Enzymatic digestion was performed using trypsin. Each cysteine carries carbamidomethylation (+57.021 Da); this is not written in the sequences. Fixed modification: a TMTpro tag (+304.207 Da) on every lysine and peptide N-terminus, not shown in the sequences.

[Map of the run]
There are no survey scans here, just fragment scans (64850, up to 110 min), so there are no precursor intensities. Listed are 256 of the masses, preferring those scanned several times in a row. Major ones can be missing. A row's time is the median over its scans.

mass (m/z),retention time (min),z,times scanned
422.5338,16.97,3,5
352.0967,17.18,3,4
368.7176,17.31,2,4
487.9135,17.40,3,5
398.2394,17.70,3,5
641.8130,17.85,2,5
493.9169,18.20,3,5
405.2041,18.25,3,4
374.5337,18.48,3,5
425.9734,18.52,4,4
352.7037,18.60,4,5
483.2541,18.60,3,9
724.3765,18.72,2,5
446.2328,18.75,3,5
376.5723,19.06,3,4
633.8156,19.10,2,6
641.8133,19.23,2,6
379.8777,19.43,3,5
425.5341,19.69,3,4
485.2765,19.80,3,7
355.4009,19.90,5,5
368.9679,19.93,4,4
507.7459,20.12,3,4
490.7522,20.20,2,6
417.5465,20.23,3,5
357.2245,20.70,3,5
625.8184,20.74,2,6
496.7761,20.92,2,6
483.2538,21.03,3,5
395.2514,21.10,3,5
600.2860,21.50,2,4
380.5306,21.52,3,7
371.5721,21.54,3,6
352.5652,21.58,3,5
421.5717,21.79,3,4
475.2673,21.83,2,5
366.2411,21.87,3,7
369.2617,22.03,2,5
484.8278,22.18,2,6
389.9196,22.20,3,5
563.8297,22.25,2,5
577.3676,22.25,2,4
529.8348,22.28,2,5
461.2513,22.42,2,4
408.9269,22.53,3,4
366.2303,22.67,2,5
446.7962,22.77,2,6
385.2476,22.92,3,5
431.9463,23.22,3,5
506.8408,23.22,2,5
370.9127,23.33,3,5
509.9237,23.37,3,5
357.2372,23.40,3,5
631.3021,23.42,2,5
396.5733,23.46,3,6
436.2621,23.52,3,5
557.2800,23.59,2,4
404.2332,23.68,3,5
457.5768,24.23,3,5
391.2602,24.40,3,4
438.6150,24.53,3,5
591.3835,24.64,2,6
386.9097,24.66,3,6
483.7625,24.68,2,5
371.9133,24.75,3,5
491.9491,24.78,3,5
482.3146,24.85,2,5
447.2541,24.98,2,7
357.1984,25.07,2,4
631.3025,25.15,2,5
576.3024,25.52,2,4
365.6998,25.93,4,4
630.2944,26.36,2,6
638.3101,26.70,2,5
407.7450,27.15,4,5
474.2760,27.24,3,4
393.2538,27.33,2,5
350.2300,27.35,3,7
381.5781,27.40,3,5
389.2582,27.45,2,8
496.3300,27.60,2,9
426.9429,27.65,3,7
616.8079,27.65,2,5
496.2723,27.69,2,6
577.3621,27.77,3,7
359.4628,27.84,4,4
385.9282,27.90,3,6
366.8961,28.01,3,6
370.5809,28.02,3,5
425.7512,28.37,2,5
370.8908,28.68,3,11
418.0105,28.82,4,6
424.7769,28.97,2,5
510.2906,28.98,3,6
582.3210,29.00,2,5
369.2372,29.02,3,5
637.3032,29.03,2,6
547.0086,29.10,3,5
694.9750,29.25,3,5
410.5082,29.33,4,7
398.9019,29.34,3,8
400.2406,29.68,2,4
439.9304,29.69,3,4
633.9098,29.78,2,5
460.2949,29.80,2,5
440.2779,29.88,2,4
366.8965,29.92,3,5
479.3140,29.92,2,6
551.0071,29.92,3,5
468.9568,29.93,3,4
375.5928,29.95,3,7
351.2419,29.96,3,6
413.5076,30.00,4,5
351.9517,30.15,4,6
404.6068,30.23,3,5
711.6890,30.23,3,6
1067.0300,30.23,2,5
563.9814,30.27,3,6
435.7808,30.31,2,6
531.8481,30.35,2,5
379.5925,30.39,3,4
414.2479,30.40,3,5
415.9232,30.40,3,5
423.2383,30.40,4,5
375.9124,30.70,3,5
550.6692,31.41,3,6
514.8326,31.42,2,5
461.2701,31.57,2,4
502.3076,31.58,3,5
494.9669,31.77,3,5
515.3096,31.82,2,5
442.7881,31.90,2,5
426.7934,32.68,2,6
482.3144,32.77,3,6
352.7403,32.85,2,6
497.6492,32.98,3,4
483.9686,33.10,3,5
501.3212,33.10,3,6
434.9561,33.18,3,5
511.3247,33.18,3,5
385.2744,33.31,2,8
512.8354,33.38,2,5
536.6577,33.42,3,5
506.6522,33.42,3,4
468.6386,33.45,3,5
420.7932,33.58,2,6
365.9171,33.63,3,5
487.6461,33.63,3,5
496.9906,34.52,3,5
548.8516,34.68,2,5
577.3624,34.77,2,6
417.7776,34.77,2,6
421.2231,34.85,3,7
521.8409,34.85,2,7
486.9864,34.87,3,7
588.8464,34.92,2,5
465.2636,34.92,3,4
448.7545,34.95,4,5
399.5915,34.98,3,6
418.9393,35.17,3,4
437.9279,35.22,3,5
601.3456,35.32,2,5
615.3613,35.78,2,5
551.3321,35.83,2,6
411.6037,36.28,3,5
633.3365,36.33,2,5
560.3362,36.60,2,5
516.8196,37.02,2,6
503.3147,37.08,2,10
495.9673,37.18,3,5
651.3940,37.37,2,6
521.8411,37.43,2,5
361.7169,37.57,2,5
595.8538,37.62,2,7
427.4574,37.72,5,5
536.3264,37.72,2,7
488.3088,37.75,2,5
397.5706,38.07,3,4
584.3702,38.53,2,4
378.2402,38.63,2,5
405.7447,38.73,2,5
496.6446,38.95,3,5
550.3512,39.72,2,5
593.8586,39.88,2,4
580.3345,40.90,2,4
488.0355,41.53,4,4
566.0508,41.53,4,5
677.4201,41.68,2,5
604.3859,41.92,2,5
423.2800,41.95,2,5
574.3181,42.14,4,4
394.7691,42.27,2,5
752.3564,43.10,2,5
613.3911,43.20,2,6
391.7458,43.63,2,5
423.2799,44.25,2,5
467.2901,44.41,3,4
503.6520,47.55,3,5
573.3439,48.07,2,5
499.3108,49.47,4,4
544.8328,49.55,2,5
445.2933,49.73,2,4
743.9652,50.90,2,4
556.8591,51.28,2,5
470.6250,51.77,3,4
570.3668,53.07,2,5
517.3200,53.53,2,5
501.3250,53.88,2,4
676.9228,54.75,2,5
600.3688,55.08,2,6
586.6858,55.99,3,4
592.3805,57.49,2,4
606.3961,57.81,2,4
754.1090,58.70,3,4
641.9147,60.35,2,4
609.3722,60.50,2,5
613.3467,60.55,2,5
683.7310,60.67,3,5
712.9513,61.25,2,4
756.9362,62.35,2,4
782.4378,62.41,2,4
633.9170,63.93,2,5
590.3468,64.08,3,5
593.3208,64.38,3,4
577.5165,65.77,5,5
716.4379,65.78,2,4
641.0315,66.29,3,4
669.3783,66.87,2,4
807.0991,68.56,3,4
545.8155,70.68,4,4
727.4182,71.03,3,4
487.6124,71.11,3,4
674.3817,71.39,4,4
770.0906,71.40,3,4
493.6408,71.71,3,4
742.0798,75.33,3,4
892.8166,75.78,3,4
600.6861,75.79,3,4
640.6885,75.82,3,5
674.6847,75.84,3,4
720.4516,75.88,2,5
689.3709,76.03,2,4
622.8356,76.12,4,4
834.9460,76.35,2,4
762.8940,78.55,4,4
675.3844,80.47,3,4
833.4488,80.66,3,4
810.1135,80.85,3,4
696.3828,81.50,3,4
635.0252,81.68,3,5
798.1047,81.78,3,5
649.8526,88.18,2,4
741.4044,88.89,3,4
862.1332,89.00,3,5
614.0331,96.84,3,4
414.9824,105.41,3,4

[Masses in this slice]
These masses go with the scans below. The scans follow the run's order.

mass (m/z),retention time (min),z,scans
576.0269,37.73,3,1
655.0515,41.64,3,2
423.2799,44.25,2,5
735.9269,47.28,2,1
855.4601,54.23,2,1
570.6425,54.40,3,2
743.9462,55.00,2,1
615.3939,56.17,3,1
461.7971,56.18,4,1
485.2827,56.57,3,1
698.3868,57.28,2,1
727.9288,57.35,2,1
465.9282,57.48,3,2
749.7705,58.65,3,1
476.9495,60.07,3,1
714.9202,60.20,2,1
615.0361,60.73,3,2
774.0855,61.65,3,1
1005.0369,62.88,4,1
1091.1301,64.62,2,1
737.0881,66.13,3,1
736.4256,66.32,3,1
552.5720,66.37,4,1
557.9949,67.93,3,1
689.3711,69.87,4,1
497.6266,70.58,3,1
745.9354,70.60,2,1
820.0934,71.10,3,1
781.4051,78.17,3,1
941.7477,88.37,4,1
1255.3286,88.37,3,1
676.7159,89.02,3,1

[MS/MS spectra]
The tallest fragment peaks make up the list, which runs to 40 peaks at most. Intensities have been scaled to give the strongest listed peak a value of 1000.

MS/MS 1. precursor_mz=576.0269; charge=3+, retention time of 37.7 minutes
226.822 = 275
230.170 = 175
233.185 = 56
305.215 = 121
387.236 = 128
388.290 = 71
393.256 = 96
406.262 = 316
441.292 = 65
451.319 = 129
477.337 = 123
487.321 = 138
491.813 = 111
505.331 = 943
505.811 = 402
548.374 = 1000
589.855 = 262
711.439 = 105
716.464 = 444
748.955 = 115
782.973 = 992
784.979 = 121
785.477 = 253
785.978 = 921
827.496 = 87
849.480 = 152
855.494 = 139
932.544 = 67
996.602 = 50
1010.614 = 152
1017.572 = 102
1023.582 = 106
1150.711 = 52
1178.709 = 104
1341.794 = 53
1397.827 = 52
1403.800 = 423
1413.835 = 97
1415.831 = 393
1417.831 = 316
Putative peptide: GKSEPAPK
Est. probability: 99%
Fragment annotation: 305.215 intact tag, 441.292 b3(2+), 451.319 y1, 505.811 b4(2+), 548.374 y2, 589.855 b6(2+), 716.464 y4, 827.496 y5-H2O, 932.544 y6, 1010.614 b4, 1150.711 a6, 1178.709 b6

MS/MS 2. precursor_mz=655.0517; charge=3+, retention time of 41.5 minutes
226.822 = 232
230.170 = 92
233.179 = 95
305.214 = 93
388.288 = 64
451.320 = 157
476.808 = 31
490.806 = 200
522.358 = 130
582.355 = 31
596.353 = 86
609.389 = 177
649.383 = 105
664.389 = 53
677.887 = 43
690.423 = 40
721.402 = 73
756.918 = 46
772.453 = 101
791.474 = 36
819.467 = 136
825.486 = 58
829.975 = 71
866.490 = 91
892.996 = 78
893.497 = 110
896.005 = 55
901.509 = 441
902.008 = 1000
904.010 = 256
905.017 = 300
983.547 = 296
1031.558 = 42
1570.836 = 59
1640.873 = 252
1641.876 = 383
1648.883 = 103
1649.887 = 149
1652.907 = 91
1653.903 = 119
Putative peptide: GGKEPNYSAK
Est. probability: 99%
Fragment annotation: 305.214 intact tag, 451.320 y1, 490.806 b4(2+), 522.358 y2, 596.353 b6(2+), 609.389 y3, 649.383 parent-NH3(3+), 677.887 b7(2+), 721.402 b8(2+), 756.918 b9(2+), 772.453 y4, 983.547 y6

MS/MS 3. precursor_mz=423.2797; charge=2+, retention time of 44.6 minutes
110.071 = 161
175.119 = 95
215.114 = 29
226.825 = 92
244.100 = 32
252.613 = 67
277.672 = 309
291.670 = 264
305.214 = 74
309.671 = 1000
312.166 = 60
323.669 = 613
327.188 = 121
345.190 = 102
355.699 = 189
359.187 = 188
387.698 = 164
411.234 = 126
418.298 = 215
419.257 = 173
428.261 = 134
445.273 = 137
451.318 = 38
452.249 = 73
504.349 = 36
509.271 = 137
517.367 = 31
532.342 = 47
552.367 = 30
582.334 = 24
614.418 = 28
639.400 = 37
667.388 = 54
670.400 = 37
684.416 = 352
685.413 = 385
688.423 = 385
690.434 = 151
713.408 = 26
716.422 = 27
Putative peptide: no reliable match

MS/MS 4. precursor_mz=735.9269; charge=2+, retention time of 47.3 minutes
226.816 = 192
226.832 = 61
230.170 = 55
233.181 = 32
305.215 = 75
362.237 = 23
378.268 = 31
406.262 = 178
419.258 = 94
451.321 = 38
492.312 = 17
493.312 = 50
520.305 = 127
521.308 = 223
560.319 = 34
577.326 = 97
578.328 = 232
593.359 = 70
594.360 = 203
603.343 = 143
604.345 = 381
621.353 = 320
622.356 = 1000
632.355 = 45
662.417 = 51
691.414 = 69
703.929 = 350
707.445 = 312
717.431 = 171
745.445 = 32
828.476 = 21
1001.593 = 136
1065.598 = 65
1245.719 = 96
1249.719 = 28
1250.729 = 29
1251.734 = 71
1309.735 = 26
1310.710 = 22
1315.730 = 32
Putative peptide: TPELM[Oxidation]QK
Est. probability: 90%
Fragment annotation: 305.215 intact tag, 378.268 a1, 406.262 b1, 451.321 y1, 632.355 b3, 662.417 y3-CH4SO, 703.929 parent-CH4SO(2+), 745.445 b4, 828.476 b5-CH4SO, 1001.593 y6-CH4SO, 1065.598 y6

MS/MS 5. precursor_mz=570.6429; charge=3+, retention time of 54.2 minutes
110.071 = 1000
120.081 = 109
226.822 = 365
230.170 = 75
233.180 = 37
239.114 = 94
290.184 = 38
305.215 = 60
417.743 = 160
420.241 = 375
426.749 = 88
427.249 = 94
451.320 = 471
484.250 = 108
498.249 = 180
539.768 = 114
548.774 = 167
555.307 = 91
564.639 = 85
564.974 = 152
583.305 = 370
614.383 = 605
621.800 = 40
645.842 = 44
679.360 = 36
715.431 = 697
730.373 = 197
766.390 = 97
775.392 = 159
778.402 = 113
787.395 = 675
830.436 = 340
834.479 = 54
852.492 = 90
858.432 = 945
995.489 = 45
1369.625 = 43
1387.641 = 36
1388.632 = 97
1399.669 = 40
Putative peptide: DYFGAHTYK
Est. probability: 99%
Fragment annotation: 110.071 Imm-H, 120.081 Imm-F, 239.114 int(HT), 305.215 intact tag, 417.743 y4-H2O(2+), 420.241 b1, 426.749 y4(2+), 427.249 y4(2+) iso1, 451.320 y1, 498.249 b6(2+), 539.768 b7-H2O(2+), 548.774 b7(2+), 555.307 a2, 564.639 parent-H2O(3+), 564.974 parent-H2O(3+) iso1, 583.305 b2, 614.383 y2, 645.842 y8(2+), 715.431 y3, 730.373 b3, 787.395 b4, 830.436 a5, 834.479 y4-H2O, 852.492 y4, 858.432 b5, 995.489 b6

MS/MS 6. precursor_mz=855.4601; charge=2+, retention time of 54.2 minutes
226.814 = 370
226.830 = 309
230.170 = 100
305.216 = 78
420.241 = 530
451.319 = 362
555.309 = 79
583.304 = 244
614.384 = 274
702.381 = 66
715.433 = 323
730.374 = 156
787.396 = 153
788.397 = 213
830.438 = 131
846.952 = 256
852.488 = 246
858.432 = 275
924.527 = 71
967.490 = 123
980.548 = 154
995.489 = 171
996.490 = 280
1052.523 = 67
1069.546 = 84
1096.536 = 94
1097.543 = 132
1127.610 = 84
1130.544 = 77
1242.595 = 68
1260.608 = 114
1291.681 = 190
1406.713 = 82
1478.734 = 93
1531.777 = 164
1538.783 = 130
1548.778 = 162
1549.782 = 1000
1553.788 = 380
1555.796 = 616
The same neutral mass as scan 5, at another charge and at about the same time. Recurring here: that scan's b3, b4, b5, b6, y1, y2, y3 and y4.
Putative peptide: DYFGAHTYK
Est. probability: 99%
Fragment annotation: 305.216 intact tag, 420.241 b1, 451.319 y1, 555.309 a2, 583.304 b2, 614.384 y2, 702.381 a3, 715.433 y3, 730.374 b3, 787.396 b4, 830.438 a5, 846.952 parent-NH3(2+), 852.488 y4, 858.432 b5, 967.490 a6, 980.548 y6, 995.489 b6, 1096.536 b7, 1127.610 y7

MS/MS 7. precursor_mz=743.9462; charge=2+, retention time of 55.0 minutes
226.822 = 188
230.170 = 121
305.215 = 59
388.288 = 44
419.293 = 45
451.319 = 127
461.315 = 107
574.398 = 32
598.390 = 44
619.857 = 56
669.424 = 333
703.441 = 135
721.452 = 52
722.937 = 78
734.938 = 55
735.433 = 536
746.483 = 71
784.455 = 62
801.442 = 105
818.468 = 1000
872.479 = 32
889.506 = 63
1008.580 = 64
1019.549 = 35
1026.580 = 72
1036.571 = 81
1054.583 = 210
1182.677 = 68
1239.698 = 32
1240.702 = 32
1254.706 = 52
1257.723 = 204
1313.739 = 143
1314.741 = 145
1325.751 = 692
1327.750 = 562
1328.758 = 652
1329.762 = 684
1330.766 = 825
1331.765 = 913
Putative peptide: RIEDAFK
Est. probability: 99%
Fragment annotation: 305.215 intact tag, 451.319 y1, 461.315 b1, 574.398 b2, 598.390 y2, 669.424 y3, 703.441 b3, 734.938 parent-H2O(2+), 735.433 parent-NH3(2+), 784.455 y4, 801.442 b4-NH3, 818.468 b4, 872.479 b5-NH3, 889.506 b5, 1008.580 a6, 1019.549 b6-NH3, 1026.580 y6, 1036.571 b6

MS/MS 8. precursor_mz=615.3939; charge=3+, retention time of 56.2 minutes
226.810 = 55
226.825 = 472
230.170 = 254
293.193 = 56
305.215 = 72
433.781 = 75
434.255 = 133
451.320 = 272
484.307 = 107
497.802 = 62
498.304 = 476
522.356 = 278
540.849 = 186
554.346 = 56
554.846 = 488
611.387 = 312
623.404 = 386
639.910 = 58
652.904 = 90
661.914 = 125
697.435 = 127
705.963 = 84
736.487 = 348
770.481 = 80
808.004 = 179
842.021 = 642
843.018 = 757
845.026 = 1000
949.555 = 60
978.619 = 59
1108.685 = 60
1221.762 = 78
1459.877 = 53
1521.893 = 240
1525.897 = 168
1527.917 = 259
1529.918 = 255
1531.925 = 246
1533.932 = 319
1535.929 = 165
Putative peptide: EKEILTAK
Est. probability: 99%
Fragment annotation: 305.215 intact tag, 433.781 b2(2+), 434.255 b1, 451.320 y1, 498.304 b3(2+), 522.356 y2, 554.846 b4(2+), 611.387 b5(2+), 623.404 y3, 652.904 b6-H2O(2+), 661.914 b6(2+), 697.435 b7(2+), 705.963 y7(2+), 736.487 y4, 978.619 y6, 1108.685 b4, 1221.762 b5

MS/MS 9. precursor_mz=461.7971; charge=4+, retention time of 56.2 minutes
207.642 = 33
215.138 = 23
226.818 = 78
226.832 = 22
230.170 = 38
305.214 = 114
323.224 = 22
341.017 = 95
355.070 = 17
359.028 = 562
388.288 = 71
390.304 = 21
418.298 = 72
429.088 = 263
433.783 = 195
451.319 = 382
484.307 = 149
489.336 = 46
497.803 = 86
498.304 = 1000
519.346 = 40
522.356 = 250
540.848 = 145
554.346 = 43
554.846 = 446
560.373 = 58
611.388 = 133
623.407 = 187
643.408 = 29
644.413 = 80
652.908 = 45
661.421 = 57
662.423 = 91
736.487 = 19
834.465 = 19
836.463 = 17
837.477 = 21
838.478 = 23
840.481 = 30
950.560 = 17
The same neutral mass as scan 8, at another charge and at about the same time. Recurring here: scan 8's b2(2+), b3(2+), b4(2+), b5(2+), y1, y2, y3 and y4.
Putative peptide: EKEILTAK
Est. probability: 99%
Fragment annotation: 215.138 int(LT), 305.214 intact tag, 433.783 b2(2+), 451.319 y1, 498.304 b3(2+), 522.356 y2, 554.846 b4(2+), 611.388 b5(2+), 623.407 y3, 652.908 b6-H2O(2+), 736.487 y4

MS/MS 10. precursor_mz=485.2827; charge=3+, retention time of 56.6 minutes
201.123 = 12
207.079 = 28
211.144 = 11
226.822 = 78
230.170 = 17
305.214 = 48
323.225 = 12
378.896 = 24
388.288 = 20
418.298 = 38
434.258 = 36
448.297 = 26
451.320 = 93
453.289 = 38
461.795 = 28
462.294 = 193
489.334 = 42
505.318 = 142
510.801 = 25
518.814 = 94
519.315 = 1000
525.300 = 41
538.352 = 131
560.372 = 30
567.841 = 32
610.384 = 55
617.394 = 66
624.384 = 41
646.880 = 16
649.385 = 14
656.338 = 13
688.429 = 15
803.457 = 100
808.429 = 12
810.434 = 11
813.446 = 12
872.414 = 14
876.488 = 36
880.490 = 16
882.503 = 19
Putative peptide: EGKNPLMG
Est. probability: 95%
Fragment annotation: 207.079 y2, 211.144 int(PL), 305.214 intact tag, 434.258 b1, 453.289 b3-H2O(2+), 462.294 b3(2+), 510.801 y7(2+), 519.315 b4(2+), 567.841 b5(2+), 624.384 b6(2+)

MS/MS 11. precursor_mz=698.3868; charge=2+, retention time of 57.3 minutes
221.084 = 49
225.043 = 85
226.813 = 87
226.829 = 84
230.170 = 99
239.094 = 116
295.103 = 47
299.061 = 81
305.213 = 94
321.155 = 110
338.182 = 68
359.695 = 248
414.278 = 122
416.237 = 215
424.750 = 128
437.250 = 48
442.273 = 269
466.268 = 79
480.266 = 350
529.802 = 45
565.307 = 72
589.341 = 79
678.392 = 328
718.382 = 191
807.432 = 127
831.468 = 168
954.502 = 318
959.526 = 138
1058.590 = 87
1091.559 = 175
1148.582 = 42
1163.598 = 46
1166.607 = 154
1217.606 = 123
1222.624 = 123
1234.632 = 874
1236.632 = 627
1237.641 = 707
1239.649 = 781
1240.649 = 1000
Putative peptide: HFELQVYR
Est. probability: 99%
Fragment annotation: 305.213 intact tag, 321.155 y2-NH3, 338.182 y2, 414.278 a1, 416.237 b4(2+), 437.250 y3, 442.273 b1, 480.266 b5(2+), 529.802 b6(2+), 565.307 y4, 589.341 b2, 678.392 y5, 718.382 b3, 807.432 y6, 831.468 b4, 954.502 y7, 959.526 b5, 1058.590 b6

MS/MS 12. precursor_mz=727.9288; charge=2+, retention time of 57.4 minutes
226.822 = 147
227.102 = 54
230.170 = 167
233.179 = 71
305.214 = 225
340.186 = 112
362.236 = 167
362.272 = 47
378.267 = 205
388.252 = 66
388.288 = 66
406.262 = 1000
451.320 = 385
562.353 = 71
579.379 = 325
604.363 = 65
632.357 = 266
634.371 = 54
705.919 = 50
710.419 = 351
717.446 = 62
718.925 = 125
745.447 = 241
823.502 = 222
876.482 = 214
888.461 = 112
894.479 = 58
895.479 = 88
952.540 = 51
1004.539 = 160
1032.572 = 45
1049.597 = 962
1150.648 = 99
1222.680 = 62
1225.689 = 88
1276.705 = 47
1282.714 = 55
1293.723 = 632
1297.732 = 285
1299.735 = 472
Against scan 4, this peptide measures about 16.00 Da lighter. Shared peaks include scan 4's b1, b3, b4 and y1. Moved by the same mass: scan 4's y6 to 1049.597.
Putative peptide: TPELMQK
Est. probability: 99%
Fragment annotation: 227.102 int(PE), 305.214 intact tag, 340.186 int(PEL), 378.267 a1, 406.262 b1, 451.320 y1, 562.353 y2-NH3, 579.379 y2, 604.363 a3, 632.357 b3, 710.419 y3, 717.446 a4, 718.925 parent-H2O(2+), 745.447 b4, 823.502 y4, 876.482 b5, 952.540 y5, 1004.539 b6, 1032.572 y6-NH3, 1049.597 y6

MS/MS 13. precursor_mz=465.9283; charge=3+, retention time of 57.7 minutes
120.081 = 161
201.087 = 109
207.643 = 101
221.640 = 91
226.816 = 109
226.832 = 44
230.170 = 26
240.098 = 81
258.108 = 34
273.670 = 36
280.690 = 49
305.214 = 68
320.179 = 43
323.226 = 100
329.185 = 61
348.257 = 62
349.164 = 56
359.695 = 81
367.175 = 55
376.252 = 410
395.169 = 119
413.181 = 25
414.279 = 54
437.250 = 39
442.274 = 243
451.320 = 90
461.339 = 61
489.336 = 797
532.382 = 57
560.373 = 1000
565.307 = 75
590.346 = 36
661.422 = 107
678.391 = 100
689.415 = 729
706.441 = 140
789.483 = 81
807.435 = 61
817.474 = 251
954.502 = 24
Same neutral mass as scan 11, in a different charge state and at about the same time. Shared peaks include that scan's b1, y3, y4, y5, y6 and y7.
Putative peptide: HFELQVYR
Est. probability: 99%
Fragment annotation: 120.081 Imm-F, 221.640 b1(2+), 305.214 intact tag, 359.695 b3(2+), 414.279 a1, 437.250 y3, 442.274 b1, 565.307 y4, 678.391 y5, 807.435 y6, 954.502 y7

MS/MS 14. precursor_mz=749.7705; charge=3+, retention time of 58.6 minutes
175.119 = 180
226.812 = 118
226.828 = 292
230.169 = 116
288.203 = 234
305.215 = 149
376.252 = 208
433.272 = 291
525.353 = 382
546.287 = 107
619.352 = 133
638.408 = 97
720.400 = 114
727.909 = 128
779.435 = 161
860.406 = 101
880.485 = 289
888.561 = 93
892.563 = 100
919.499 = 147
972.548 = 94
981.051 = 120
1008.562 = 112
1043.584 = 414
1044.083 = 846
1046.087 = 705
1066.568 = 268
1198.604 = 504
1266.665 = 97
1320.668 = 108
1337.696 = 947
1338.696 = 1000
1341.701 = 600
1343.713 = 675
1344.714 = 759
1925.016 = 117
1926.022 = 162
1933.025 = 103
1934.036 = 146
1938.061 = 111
Putative peptide: ALGAKPQINAEEEIR
Est. probability: 90%
Fragment annotation: 175.119 y1, 288.203 y2, 305.215 intact tag, 376.252 b1, 525.353 b5(2+), 546.287 y4, 860.406 y7, 1198.604 y10
Apparently also in the isolation window: QFAQTPALYR, charge 2, m/z 749.92; its peaks: 619.352 y5, 720.400 y6, 779.435 b4, 880.485 b5, 919.499 y8, 1066.568 y9

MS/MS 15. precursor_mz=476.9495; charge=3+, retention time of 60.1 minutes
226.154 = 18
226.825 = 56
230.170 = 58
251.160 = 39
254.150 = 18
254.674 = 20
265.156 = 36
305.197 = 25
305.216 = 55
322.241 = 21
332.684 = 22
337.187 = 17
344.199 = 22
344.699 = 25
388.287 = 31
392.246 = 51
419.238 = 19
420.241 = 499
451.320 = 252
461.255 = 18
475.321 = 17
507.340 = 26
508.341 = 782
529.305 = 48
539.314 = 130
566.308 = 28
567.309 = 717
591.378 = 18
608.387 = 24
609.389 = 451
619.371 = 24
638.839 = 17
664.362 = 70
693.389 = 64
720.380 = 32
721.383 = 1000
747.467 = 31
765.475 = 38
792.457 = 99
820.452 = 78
Putative peptide: DFPGVTGK
Est. probability: 99%
Fragment annotation: 254.150 int(PGV), 254.674 y2(2+), 305.197 y3(2+), 305.216 intact tag, 392.246 a1, 420.241 b1, 451.320 y1, 508.341 y2, 539.314 a2, 567.309 b2, 591.378 y3-H2O, 609.389 y3, 664.362 b3, 693.389 a4, 721.383 b4, 747.467 y5-H2O, 765.475 y5, 792.457 a5, 820.452 b5

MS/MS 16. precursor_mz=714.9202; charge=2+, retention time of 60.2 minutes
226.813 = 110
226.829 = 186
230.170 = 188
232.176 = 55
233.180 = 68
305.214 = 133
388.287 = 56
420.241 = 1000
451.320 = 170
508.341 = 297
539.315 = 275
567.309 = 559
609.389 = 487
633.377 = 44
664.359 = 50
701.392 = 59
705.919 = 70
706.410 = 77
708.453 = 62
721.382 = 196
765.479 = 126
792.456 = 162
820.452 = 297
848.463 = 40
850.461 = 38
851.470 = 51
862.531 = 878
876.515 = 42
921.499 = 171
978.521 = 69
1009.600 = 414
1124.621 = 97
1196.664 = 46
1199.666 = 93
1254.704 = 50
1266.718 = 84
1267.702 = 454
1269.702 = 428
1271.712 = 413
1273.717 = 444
Same neutral mass as scan 15, at another charge and at about the same time. The peaks in common include that scan's b2, b3, b4, b5, y1, y2, y3 and y5.
Putative peptide: DFPGVTGK
Est. probability: 99%
Fragment annotation: 305.214 intact tag, 420.241 b1, 451.320 y1, 508.341 y2, 539.315 a2, 567.309 b2, 609.389 y3, 664.359 b3, 705.919 parent-H2O(2+), 706.410 parent-NH3(2+), 708.453 y4, 721.382 b4, 765.479 y5, 792.456 a5, 820.452 b5, 862.531 y6, 921.499 b6, 978.521 b7, 1009.600 y7

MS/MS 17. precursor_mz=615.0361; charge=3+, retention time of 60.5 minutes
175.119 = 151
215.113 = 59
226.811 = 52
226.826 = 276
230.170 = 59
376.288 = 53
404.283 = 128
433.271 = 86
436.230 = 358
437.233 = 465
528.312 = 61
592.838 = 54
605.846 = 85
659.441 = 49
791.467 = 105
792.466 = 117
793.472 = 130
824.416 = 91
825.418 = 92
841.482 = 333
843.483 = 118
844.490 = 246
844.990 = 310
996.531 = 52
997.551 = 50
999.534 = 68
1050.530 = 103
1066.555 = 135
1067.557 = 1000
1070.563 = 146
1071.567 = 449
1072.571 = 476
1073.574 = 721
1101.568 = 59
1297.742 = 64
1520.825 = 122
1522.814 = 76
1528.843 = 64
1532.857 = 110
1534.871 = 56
Putative peptide: QILEGVEYKR
Est. probability: 90%
Fragment annotation: 175.119 y1, 433.271 b1, 528.312 y6(2+), 592.838 y7(2+), 659.441 b3, 1297.742 y8

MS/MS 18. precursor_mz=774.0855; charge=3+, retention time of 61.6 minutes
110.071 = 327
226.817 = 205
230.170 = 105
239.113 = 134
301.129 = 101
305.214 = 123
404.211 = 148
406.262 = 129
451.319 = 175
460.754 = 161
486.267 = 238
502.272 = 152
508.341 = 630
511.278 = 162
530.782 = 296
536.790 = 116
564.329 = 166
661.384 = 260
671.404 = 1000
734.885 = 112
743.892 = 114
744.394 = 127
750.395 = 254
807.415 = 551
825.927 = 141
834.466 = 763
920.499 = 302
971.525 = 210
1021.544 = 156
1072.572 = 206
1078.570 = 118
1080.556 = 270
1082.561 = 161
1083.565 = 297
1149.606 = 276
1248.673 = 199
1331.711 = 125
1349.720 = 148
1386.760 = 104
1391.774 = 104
Putative peptide: TSAGEGITGAVTHYYGK
Est. probability: 99%
Fragment annotation: 110.071 Imm-H, 239.113 int(TH), 301.129 int(HY), 305.214 intact tag, 406.262 b1, 451.319 y1, 486.267 y5(2+), 508.341 y2, 536.790 y6(2+), 564.329 b3, 671.404 y3, 734.885 b13-H2O(2+), 743.892 b13(2+), 744.394 b13(2+) iso1, 750.395 b5, 807.415 b6, 834.466 y4, 920.499 b7, 971.525 y5, 1021.544 b8, 1072.572 y6, 1078.570 b9, 1149.606 b10, 1248.673 b11, 1331.711 b12-H2O, 1349.720 b12

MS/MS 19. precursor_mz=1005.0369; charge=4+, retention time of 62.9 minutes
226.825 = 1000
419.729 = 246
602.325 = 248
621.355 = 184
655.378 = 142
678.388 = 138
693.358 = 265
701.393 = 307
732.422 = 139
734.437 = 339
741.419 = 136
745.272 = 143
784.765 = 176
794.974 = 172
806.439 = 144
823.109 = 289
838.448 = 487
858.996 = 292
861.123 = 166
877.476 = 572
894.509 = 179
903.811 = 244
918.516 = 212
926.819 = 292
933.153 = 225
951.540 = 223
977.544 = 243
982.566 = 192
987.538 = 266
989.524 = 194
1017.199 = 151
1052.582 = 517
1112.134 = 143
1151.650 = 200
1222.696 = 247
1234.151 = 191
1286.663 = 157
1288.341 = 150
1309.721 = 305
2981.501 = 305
Putative peptide: NTTIPTKHSQVFSTAEDNQSAVTIHVLQGER
Est. probability: 90%
Fragment annotation: 419.729 y7(2+), 602.325 y5, 621.355 b3, 701.393 y6, 734.437 b4, 741.419 b15(3+), 794.974 b9(2+), 838.448 y7, 858.996 b10(2+), 951.540 y8, 1052.582 y9, 1151.650 y10, 1222.696 y11, 1309.721 y12

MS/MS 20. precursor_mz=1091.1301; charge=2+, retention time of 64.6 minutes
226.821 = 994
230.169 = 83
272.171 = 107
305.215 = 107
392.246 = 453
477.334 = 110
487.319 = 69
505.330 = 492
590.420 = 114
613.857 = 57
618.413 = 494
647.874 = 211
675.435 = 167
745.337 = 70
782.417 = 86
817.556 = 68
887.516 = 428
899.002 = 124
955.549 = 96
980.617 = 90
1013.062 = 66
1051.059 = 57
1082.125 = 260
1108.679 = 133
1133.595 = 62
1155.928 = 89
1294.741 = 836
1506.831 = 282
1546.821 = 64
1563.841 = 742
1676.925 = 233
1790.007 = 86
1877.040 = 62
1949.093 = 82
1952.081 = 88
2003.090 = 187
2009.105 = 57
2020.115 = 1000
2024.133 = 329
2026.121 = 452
Putative peptide: SLIGPDGEQYKLPR
Est. probability: 99%
Fragment annotation: 272.171 y2, 305.215 intact tag, 392.246 b1, 477.334 a2, 487.319 b2-H2O, 505.330 b2, 590.420 a3, 618.413 b3, 647.874 y8(2+), 675.435 b4, 782.417 y11(2+), 817.556 y4, 887.516 b6, 899.002 b11(2+), 955.549 b12(2+), 980.617 y5, 1082.125 parent-H2O(2+), 1108.679 y6, 1294.741 y8, 1506.831 y10, 1546.821 y11-NH3, 1563.841 y11, 1676.925 y12, 1790.007 y13

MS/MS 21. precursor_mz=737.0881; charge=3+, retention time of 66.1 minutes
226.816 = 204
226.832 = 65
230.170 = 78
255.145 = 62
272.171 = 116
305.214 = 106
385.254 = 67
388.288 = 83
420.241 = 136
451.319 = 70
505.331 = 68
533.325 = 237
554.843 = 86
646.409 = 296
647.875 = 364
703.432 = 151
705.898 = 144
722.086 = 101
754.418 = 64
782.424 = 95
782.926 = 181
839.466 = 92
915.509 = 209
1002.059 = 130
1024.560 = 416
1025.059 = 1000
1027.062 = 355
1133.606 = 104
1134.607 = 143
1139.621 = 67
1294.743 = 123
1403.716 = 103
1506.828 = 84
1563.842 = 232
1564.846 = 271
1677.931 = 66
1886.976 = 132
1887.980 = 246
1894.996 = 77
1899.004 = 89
Against scan 20, the neutral mass is about 28.00 Da heavier. The peaks in common include scan 20's y2, y8, y8(2+), y10, y11 and y11(2+). Shifted by that mass: that scan's b1 to 420.241, b2 to 533.325, b3 to 646.409, b4 to 703.432, b6 to 915.509.
Putative peptide: S[Formyl]LIGPDGEQYKLPR
Est. probability: 90%
Fragment annotation: 255.145 y2-NH3, 272.171 y2, 305.214 intact tag, 385.254 y3, 420.241 b1, 505.331 a2, 533.325 b2, 554.843 y6(2+), 646.409 b3, 647.875 y8(2+), 703.432 b4, 782.424 y11(2+), 915.509 b6, 1294.743 y8, 1506.828 y10, 1563.842 y11, 1564.846 y11 iso1

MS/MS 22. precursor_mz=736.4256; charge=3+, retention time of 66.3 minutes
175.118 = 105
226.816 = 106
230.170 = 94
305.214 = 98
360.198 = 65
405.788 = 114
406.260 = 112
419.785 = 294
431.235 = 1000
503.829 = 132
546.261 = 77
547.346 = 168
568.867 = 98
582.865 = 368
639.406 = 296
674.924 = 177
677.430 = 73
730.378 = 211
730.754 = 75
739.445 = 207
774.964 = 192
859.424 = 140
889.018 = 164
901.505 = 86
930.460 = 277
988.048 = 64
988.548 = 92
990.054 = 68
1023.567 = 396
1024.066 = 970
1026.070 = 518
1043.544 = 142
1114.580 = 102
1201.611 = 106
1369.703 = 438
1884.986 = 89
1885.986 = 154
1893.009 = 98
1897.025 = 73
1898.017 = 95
Putative peptide: TKPASAIAEAIDAGQR
Est. probability: 99%
Fragment annotation: 175.118 y1, 305.214 intact tag, 360.198 y3, 406.260 b1, 419.785 b2(2+), 431.235 y4, 503.829 b4(2+), 546.261 y5, 547.346 b5(2+), 582.865 b6(2+), 639.406 b7(2+), 674.924 b8(2+), 730.378 y7, 730.754 parent-NH3(3+), 739.445 b9(2+), 774.964 b10(2+), 859.424 y8, 889.018 b12(2+), 901.505 y15(2+), 930.460 y9, 1043.544 y10, 1114.580 y11, 1201.611 y12, 1369.703 y14

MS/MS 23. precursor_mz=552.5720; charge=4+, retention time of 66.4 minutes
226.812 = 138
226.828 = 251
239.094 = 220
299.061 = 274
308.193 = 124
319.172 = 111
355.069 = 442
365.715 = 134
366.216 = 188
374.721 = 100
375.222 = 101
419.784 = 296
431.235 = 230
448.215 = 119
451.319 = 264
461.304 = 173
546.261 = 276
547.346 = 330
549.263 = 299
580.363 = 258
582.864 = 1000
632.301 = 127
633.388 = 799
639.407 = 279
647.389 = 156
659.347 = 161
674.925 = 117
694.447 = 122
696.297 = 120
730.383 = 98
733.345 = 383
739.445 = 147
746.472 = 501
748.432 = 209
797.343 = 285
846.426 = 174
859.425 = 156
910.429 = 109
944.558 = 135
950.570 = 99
Same neutral mass as scan 22, in a different charge state and at about the same time. Shared peaks include that scan's b6(2+), b7(2+), b8(2+), b9(2+), y4, y5, y7 and y8.
Putative peptide: TKPASAIAEAIDAGQR
Est. probability: 99%
Fragment annotation: 419.784 b2(2+), 431.235 y4, 546.261 y5, 547.346 b5(2+), 582.864 b6(2+), 639.407 b7(2+), 659.347 y6, 674.925 b8(2+), 730.383 y7, 739.445 b9(2+), 859.425 y8
Apparently also in the isolation window: GVTAIITM[Oxidation]TESGR, charge 3, m/z 552.64; its peaks: 319.172 y3, 448.215 y4, 461.304 b2, 549.263 y5, 633.388 b4, 696.297 y6, 746.472 b5, 797.343 y7, 910.429 y8

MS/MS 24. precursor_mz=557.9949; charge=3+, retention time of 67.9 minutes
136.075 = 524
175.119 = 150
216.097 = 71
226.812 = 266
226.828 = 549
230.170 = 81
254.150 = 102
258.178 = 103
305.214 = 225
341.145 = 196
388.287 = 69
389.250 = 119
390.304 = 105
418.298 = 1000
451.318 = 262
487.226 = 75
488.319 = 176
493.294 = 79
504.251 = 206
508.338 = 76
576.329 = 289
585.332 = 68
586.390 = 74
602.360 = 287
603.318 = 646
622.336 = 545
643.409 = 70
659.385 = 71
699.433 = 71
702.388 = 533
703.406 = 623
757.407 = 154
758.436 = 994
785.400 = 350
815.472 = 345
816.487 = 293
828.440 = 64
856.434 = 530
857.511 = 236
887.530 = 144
Putative peptide: IPAGDVLVVNNTR
Est. probability: 99%
Fragment annotation: 175.119 y1, 216.097 int(NT), 305.214 intact tag, 341.145 int(PAGD), 390.304 a1, 418.298 b1, 487.226 y4-NH3, 504.251 y4, 586.390 b3, 603.318 y5, 643.409 b4, 702.388 y6, 758.436 b5, 815.472 y7, 857.511 b6

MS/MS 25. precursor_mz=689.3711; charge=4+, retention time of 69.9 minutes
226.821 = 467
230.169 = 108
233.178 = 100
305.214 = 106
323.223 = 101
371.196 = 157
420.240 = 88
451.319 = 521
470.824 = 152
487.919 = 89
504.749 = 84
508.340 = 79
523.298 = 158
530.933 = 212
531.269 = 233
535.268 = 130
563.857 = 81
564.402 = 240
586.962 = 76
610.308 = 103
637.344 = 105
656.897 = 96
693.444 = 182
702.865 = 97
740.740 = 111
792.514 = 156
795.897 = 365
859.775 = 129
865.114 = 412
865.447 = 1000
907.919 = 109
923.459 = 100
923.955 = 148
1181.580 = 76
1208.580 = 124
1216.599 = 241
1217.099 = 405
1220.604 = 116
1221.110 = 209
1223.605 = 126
Putative peptide: DDTTRDTFWWADKGK
Est. probability: 99%
Fragment annotation: 305.214 intact tag, 420.240 b1, 451.319 y1, 470.824 y3(2+), 504.749 b6(2+), 508.340 y2, 535.268 b2, 563.857 y5(2+), 656.897 y6(2+), 740.740 y13(3+), 907.919 b12(2+)

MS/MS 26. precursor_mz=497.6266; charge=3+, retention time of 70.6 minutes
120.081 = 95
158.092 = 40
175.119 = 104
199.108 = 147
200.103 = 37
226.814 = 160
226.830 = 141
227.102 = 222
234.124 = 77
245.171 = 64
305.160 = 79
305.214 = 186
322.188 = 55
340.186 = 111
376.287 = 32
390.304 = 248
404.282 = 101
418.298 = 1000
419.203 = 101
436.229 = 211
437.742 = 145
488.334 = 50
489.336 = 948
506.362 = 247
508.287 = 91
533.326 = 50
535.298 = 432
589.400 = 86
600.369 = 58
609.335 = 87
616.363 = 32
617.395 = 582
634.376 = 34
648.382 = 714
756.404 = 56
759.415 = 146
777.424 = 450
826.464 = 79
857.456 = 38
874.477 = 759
Putative peptide: IAQPELVNFR
Est. probability: 99%
Fragment annotation: 120.081 Imm-F, 158.092 y1-NH3, 175.119 y1, 199.108 int(PE-CO), 200.103 int(AQ), 227.102 int(PE), 305.160 y2-NH3, 305.214 intact tag, 322.188 y2, 340.186 int(PEL), 390.304 a1, 418.298 b1, 419.203 y3-NH3, 436.229 y3, 437.742 y7(2+), 489.336 b2, 535.298 y4, 589.400 a3, 600.369 b3-NH3, 617.395 b3, 648.382 y5, 759.415 y6-H2O, 777.424 y6, 826.464 b5-NH3, 857.456 y7-NH3, 874.477 y7

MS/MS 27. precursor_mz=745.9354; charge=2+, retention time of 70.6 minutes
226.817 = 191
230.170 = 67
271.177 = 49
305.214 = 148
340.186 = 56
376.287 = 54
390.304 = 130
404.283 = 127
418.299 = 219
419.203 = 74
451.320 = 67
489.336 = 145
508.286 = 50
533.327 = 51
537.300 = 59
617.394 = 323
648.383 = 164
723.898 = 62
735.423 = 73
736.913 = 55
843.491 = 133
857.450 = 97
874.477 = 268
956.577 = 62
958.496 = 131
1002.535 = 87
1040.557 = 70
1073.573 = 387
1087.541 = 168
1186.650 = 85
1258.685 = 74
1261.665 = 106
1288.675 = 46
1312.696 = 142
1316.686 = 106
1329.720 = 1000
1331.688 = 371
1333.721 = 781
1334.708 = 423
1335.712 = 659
Same neutral mass as scan 26, at another charge and at about the same time. Shared peaks include scan 26's b1, b2, b3, y5 and y7.
Putative peptide: IAQPELVNFR
Est. probability: 99%
Fragment annotation: 305.214 intact tag, 340.186 int(PEL), 390.304 a1, 418.299 b1, 419.203 y3-NH3, 489.336 b2, 617.394 b3, 648.383 y5, 843.491 b5, 857.450 y7-NH3, 874.477 y7, 956.577 b6, 1002.535 y8, 1073.573 y9

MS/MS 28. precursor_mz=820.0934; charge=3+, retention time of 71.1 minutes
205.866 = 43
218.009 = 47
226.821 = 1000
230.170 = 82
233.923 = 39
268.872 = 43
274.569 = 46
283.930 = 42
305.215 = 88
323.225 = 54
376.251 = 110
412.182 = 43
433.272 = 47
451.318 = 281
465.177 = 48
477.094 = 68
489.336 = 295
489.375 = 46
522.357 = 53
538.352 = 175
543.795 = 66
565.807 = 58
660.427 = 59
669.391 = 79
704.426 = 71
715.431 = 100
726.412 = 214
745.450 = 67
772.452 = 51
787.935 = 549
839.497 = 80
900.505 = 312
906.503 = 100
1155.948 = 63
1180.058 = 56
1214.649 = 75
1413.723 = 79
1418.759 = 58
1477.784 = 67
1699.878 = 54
Putative peptide: AIPEGQWQSCSALGMSK
Est. probability: 99%
Fragment annotation: 305.215 intact tag, 376.251 b1, 412.182 int(PEGQ), 451.318 y1, 489.336 b2, 538.352 y2, 669.391 y3, 715.431 b4, 726.412 y4, 772.452 b5, 839.497 y5, 900.505 b6, 1214.649 b8

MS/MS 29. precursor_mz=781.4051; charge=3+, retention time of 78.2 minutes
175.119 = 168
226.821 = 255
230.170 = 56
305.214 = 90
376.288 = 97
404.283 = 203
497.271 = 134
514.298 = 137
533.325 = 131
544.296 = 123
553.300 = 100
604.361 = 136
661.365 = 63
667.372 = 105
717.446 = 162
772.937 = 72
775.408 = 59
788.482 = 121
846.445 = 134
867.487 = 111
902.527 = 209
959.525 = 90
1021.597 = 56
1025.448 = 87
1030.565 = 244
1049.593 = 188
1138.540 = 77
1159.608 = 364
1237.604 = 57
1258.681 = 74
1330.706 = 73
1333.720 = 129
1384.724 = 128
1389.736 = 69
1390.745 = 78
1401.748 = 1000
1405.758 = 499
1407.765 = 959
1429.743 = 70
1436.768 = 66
Putative peptide: SGAFISHTVLYTLGDDADR
Est. probability: 90%
Fragment annotation: 175.119 y1, 305.214 intact tag, 544.296 b8-H2O(2+), 553.300 b8(2+), 667.372 b4, 867.487 b6, 1025.448 y9, 1138.540 y10, 1237.604 y11
Apparently also in the isolation window: VEALANFPIER, charge 2, m/z 781.95; its peaks: 514.298 y4, 533.325 b2, 604.361 b3, 661.365 y5, 717.446 b4, 775.408 y6, 788.482 b5, 846.445 y7, 902.527 b6, 959.525 y8, 1030.565 y9, 1049.593 b7, 1159.608 y10

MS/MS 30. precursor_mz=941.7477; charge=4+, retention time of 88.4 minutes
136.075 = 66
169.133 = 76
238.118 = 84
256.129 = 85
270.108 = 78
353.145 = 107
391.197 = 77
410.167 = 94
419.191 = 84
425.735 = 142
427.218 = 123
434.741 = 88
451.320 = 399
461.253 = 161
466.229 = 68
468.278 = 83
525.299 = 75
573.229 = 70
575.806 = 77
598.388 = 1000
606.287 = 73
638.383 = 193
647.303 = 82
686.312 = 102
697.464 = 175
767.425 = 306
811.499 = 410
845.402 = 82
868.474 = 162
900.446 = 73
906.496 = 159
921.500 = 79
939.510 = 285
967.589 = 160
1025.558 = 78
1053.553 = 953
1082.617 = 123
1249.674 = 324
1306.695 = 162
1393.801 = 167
Putative peptide: YGLETANPVGPDGTYLPGTYPTLDGVNVFK
Est. probability: 99%
Fragment annotation: 136.075 Imm-Y, 238.118 int(PGT-H2O), 256.129 int(PGT), 270.108 int(GPD), 419.191 int(PGTY), 427.218 int(PTLD), 451.320 y1, 466.229 int(PVGPD), 468.278 b1, 525.299 b2, 598.388 y2, 638.383 b3, 647.303 int(PDGTYL), 697.464 y3, 767.425 b4, 811.499 y4, 868.474 b5, 906.496 y14(2+), 921.500 b6-H2O, 939.510 b6, 967.589 y6, 1025.558 a7, 1053.553 b7, 1082.617 y7, 1249.674 b9, 1306.695 b10, 1393.801 y10

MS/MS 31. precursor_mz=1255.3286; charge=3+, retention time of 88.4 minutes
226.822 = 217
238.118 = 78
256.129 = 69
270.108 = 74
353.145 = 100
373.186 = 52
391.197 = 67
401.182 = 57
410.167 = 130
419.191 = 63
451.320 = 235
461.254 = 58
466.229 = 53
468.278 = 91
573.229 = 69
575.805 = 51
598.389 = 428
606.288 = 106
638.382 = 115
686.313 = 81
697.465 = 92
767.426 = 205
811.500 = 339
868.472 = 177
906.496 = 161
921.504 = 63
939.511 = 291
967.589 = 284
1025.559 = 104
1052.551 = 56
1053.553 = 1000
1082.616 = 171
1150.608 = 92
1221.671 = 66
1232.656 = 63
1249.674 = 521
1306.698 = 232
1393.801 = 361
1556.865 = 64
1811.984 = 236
The same neutral mass as scan 30, in a different charge state and at about the same time. Recurring here: that scan's b10, y1, y2, y4, y6, y7, y10 and y14(2+).
Putative peptide: YGLETANPVGPDGTYLPGTYPTLDGVNVFK
Est. probability: 99%
Fragment annotation: 238.118 int(PGT-H2O), 256.129 int(PGT), 270.108 int(GPD), 419.191 int(PGTY), 451.320 y1, 466.229 int(PVGPD), 468.278 b1, 598.389 y2, 638.382 b3, 767.426 b4, 811.500 y4, 868.472 b5, 906.496 y14(2+), 921.504 b6-H2O, 939.511 b6, 967.589 y6, 1025.559 a7, 1053.553 b7, 1082.616 y7, 1150.608 b8, 1232.656 b9-NH3, 1249.674 b9, 1306.698 b10, 1393.801 y10, 1556.865 y11, 1811.984 y14

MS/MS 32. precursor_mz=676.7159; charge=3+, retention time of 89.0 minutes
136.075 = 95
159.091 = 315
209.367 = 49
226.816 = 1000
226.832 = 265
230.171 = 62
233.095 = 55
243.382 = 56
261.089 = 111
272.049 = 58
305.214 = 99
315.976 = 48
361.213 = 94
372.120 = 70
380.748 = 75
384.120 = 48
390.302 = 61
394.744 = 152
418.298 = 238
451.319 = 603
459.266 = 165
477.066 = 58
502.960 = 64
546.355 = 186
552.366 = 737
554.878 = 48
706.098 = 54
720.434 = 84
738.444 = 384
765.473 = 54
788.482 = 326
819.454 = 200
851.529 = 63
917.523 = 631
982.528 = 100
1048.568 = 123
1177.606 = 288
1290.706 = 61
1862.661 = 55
Putative peptide: IQEIEMELWTK
Est. probability: 99%
Fragment annotation: 159.091 Imm-W, 233.095 int(EM-CO), 261.089 int(EM), 305.214 intact tag, 361.213 y3-NH3(2+), 390.302 a1, 418.298 b1, 451.319 y1, 546.355 b2, 552.366 y2, 720.434 y3-H2O, 738.444 y3, 788.482 b4, 851.529 y4, 917.523 b5, 1048.568 b6, 1177.606 b7

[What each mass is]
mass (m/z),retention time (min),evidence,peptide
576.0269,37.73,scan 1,GKSEPAPK
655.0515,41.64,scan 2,GGKEPNYSAK
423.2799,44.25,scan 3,no label
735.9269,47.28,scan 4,TPELM[Oxidation]QK
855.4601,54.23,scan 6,DYFGAHTYK
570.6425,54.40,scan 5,DYFGAHTYK
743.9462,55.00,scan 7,RIEDAFK
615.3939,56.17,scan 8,EKEILTAK
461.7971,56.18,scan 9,EKEILTAK
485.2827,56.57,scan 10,EGKNPLMG
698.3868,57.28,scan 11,HFELQVYR
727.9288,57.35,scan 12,TPELMQK
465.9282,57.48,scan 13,HFELQVYR
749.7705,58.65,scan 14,ALGAKPQINAEEEIR
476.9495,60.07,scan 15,DFPGVTGK
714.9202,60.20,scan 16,DFPGVTGK
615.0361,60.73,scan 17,QILEGVEYKR
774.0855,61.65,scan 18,TSAGEGITGAVTHYYGK
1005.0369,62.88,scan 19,NTTIPTKHSQVFSTAEDNQSAVTIHVLQGER
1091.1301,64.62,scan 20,SLIGPDGEQYKLPR
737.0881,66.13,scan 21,S[Formyl]LIGPDGEQYKLPR
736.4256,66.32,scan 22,TKPASAIAEAIDAGQR
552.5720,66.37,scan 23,TKPASAIAEAIDAGQR
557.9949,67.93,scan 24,IPAGDVLVVNNTR
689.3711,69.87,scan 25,DDTTRDTFWWADKGK
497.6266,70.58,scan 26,IAQPELVNFR
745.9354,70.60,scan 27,IAQPELVNFR
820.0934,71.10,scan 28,AIPEGQWQSCSALGMSK
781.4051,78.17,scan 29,SGAFISHTVLYTLGDDADR
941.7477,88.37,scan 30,YGLETANPVGPDGTYLPGTYPTLDGVNVFK
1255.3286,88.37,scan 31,YGLETANPVGPDGTYLPGTYPTLDGVNVFK
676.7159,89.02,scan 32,IQEIEMELWTK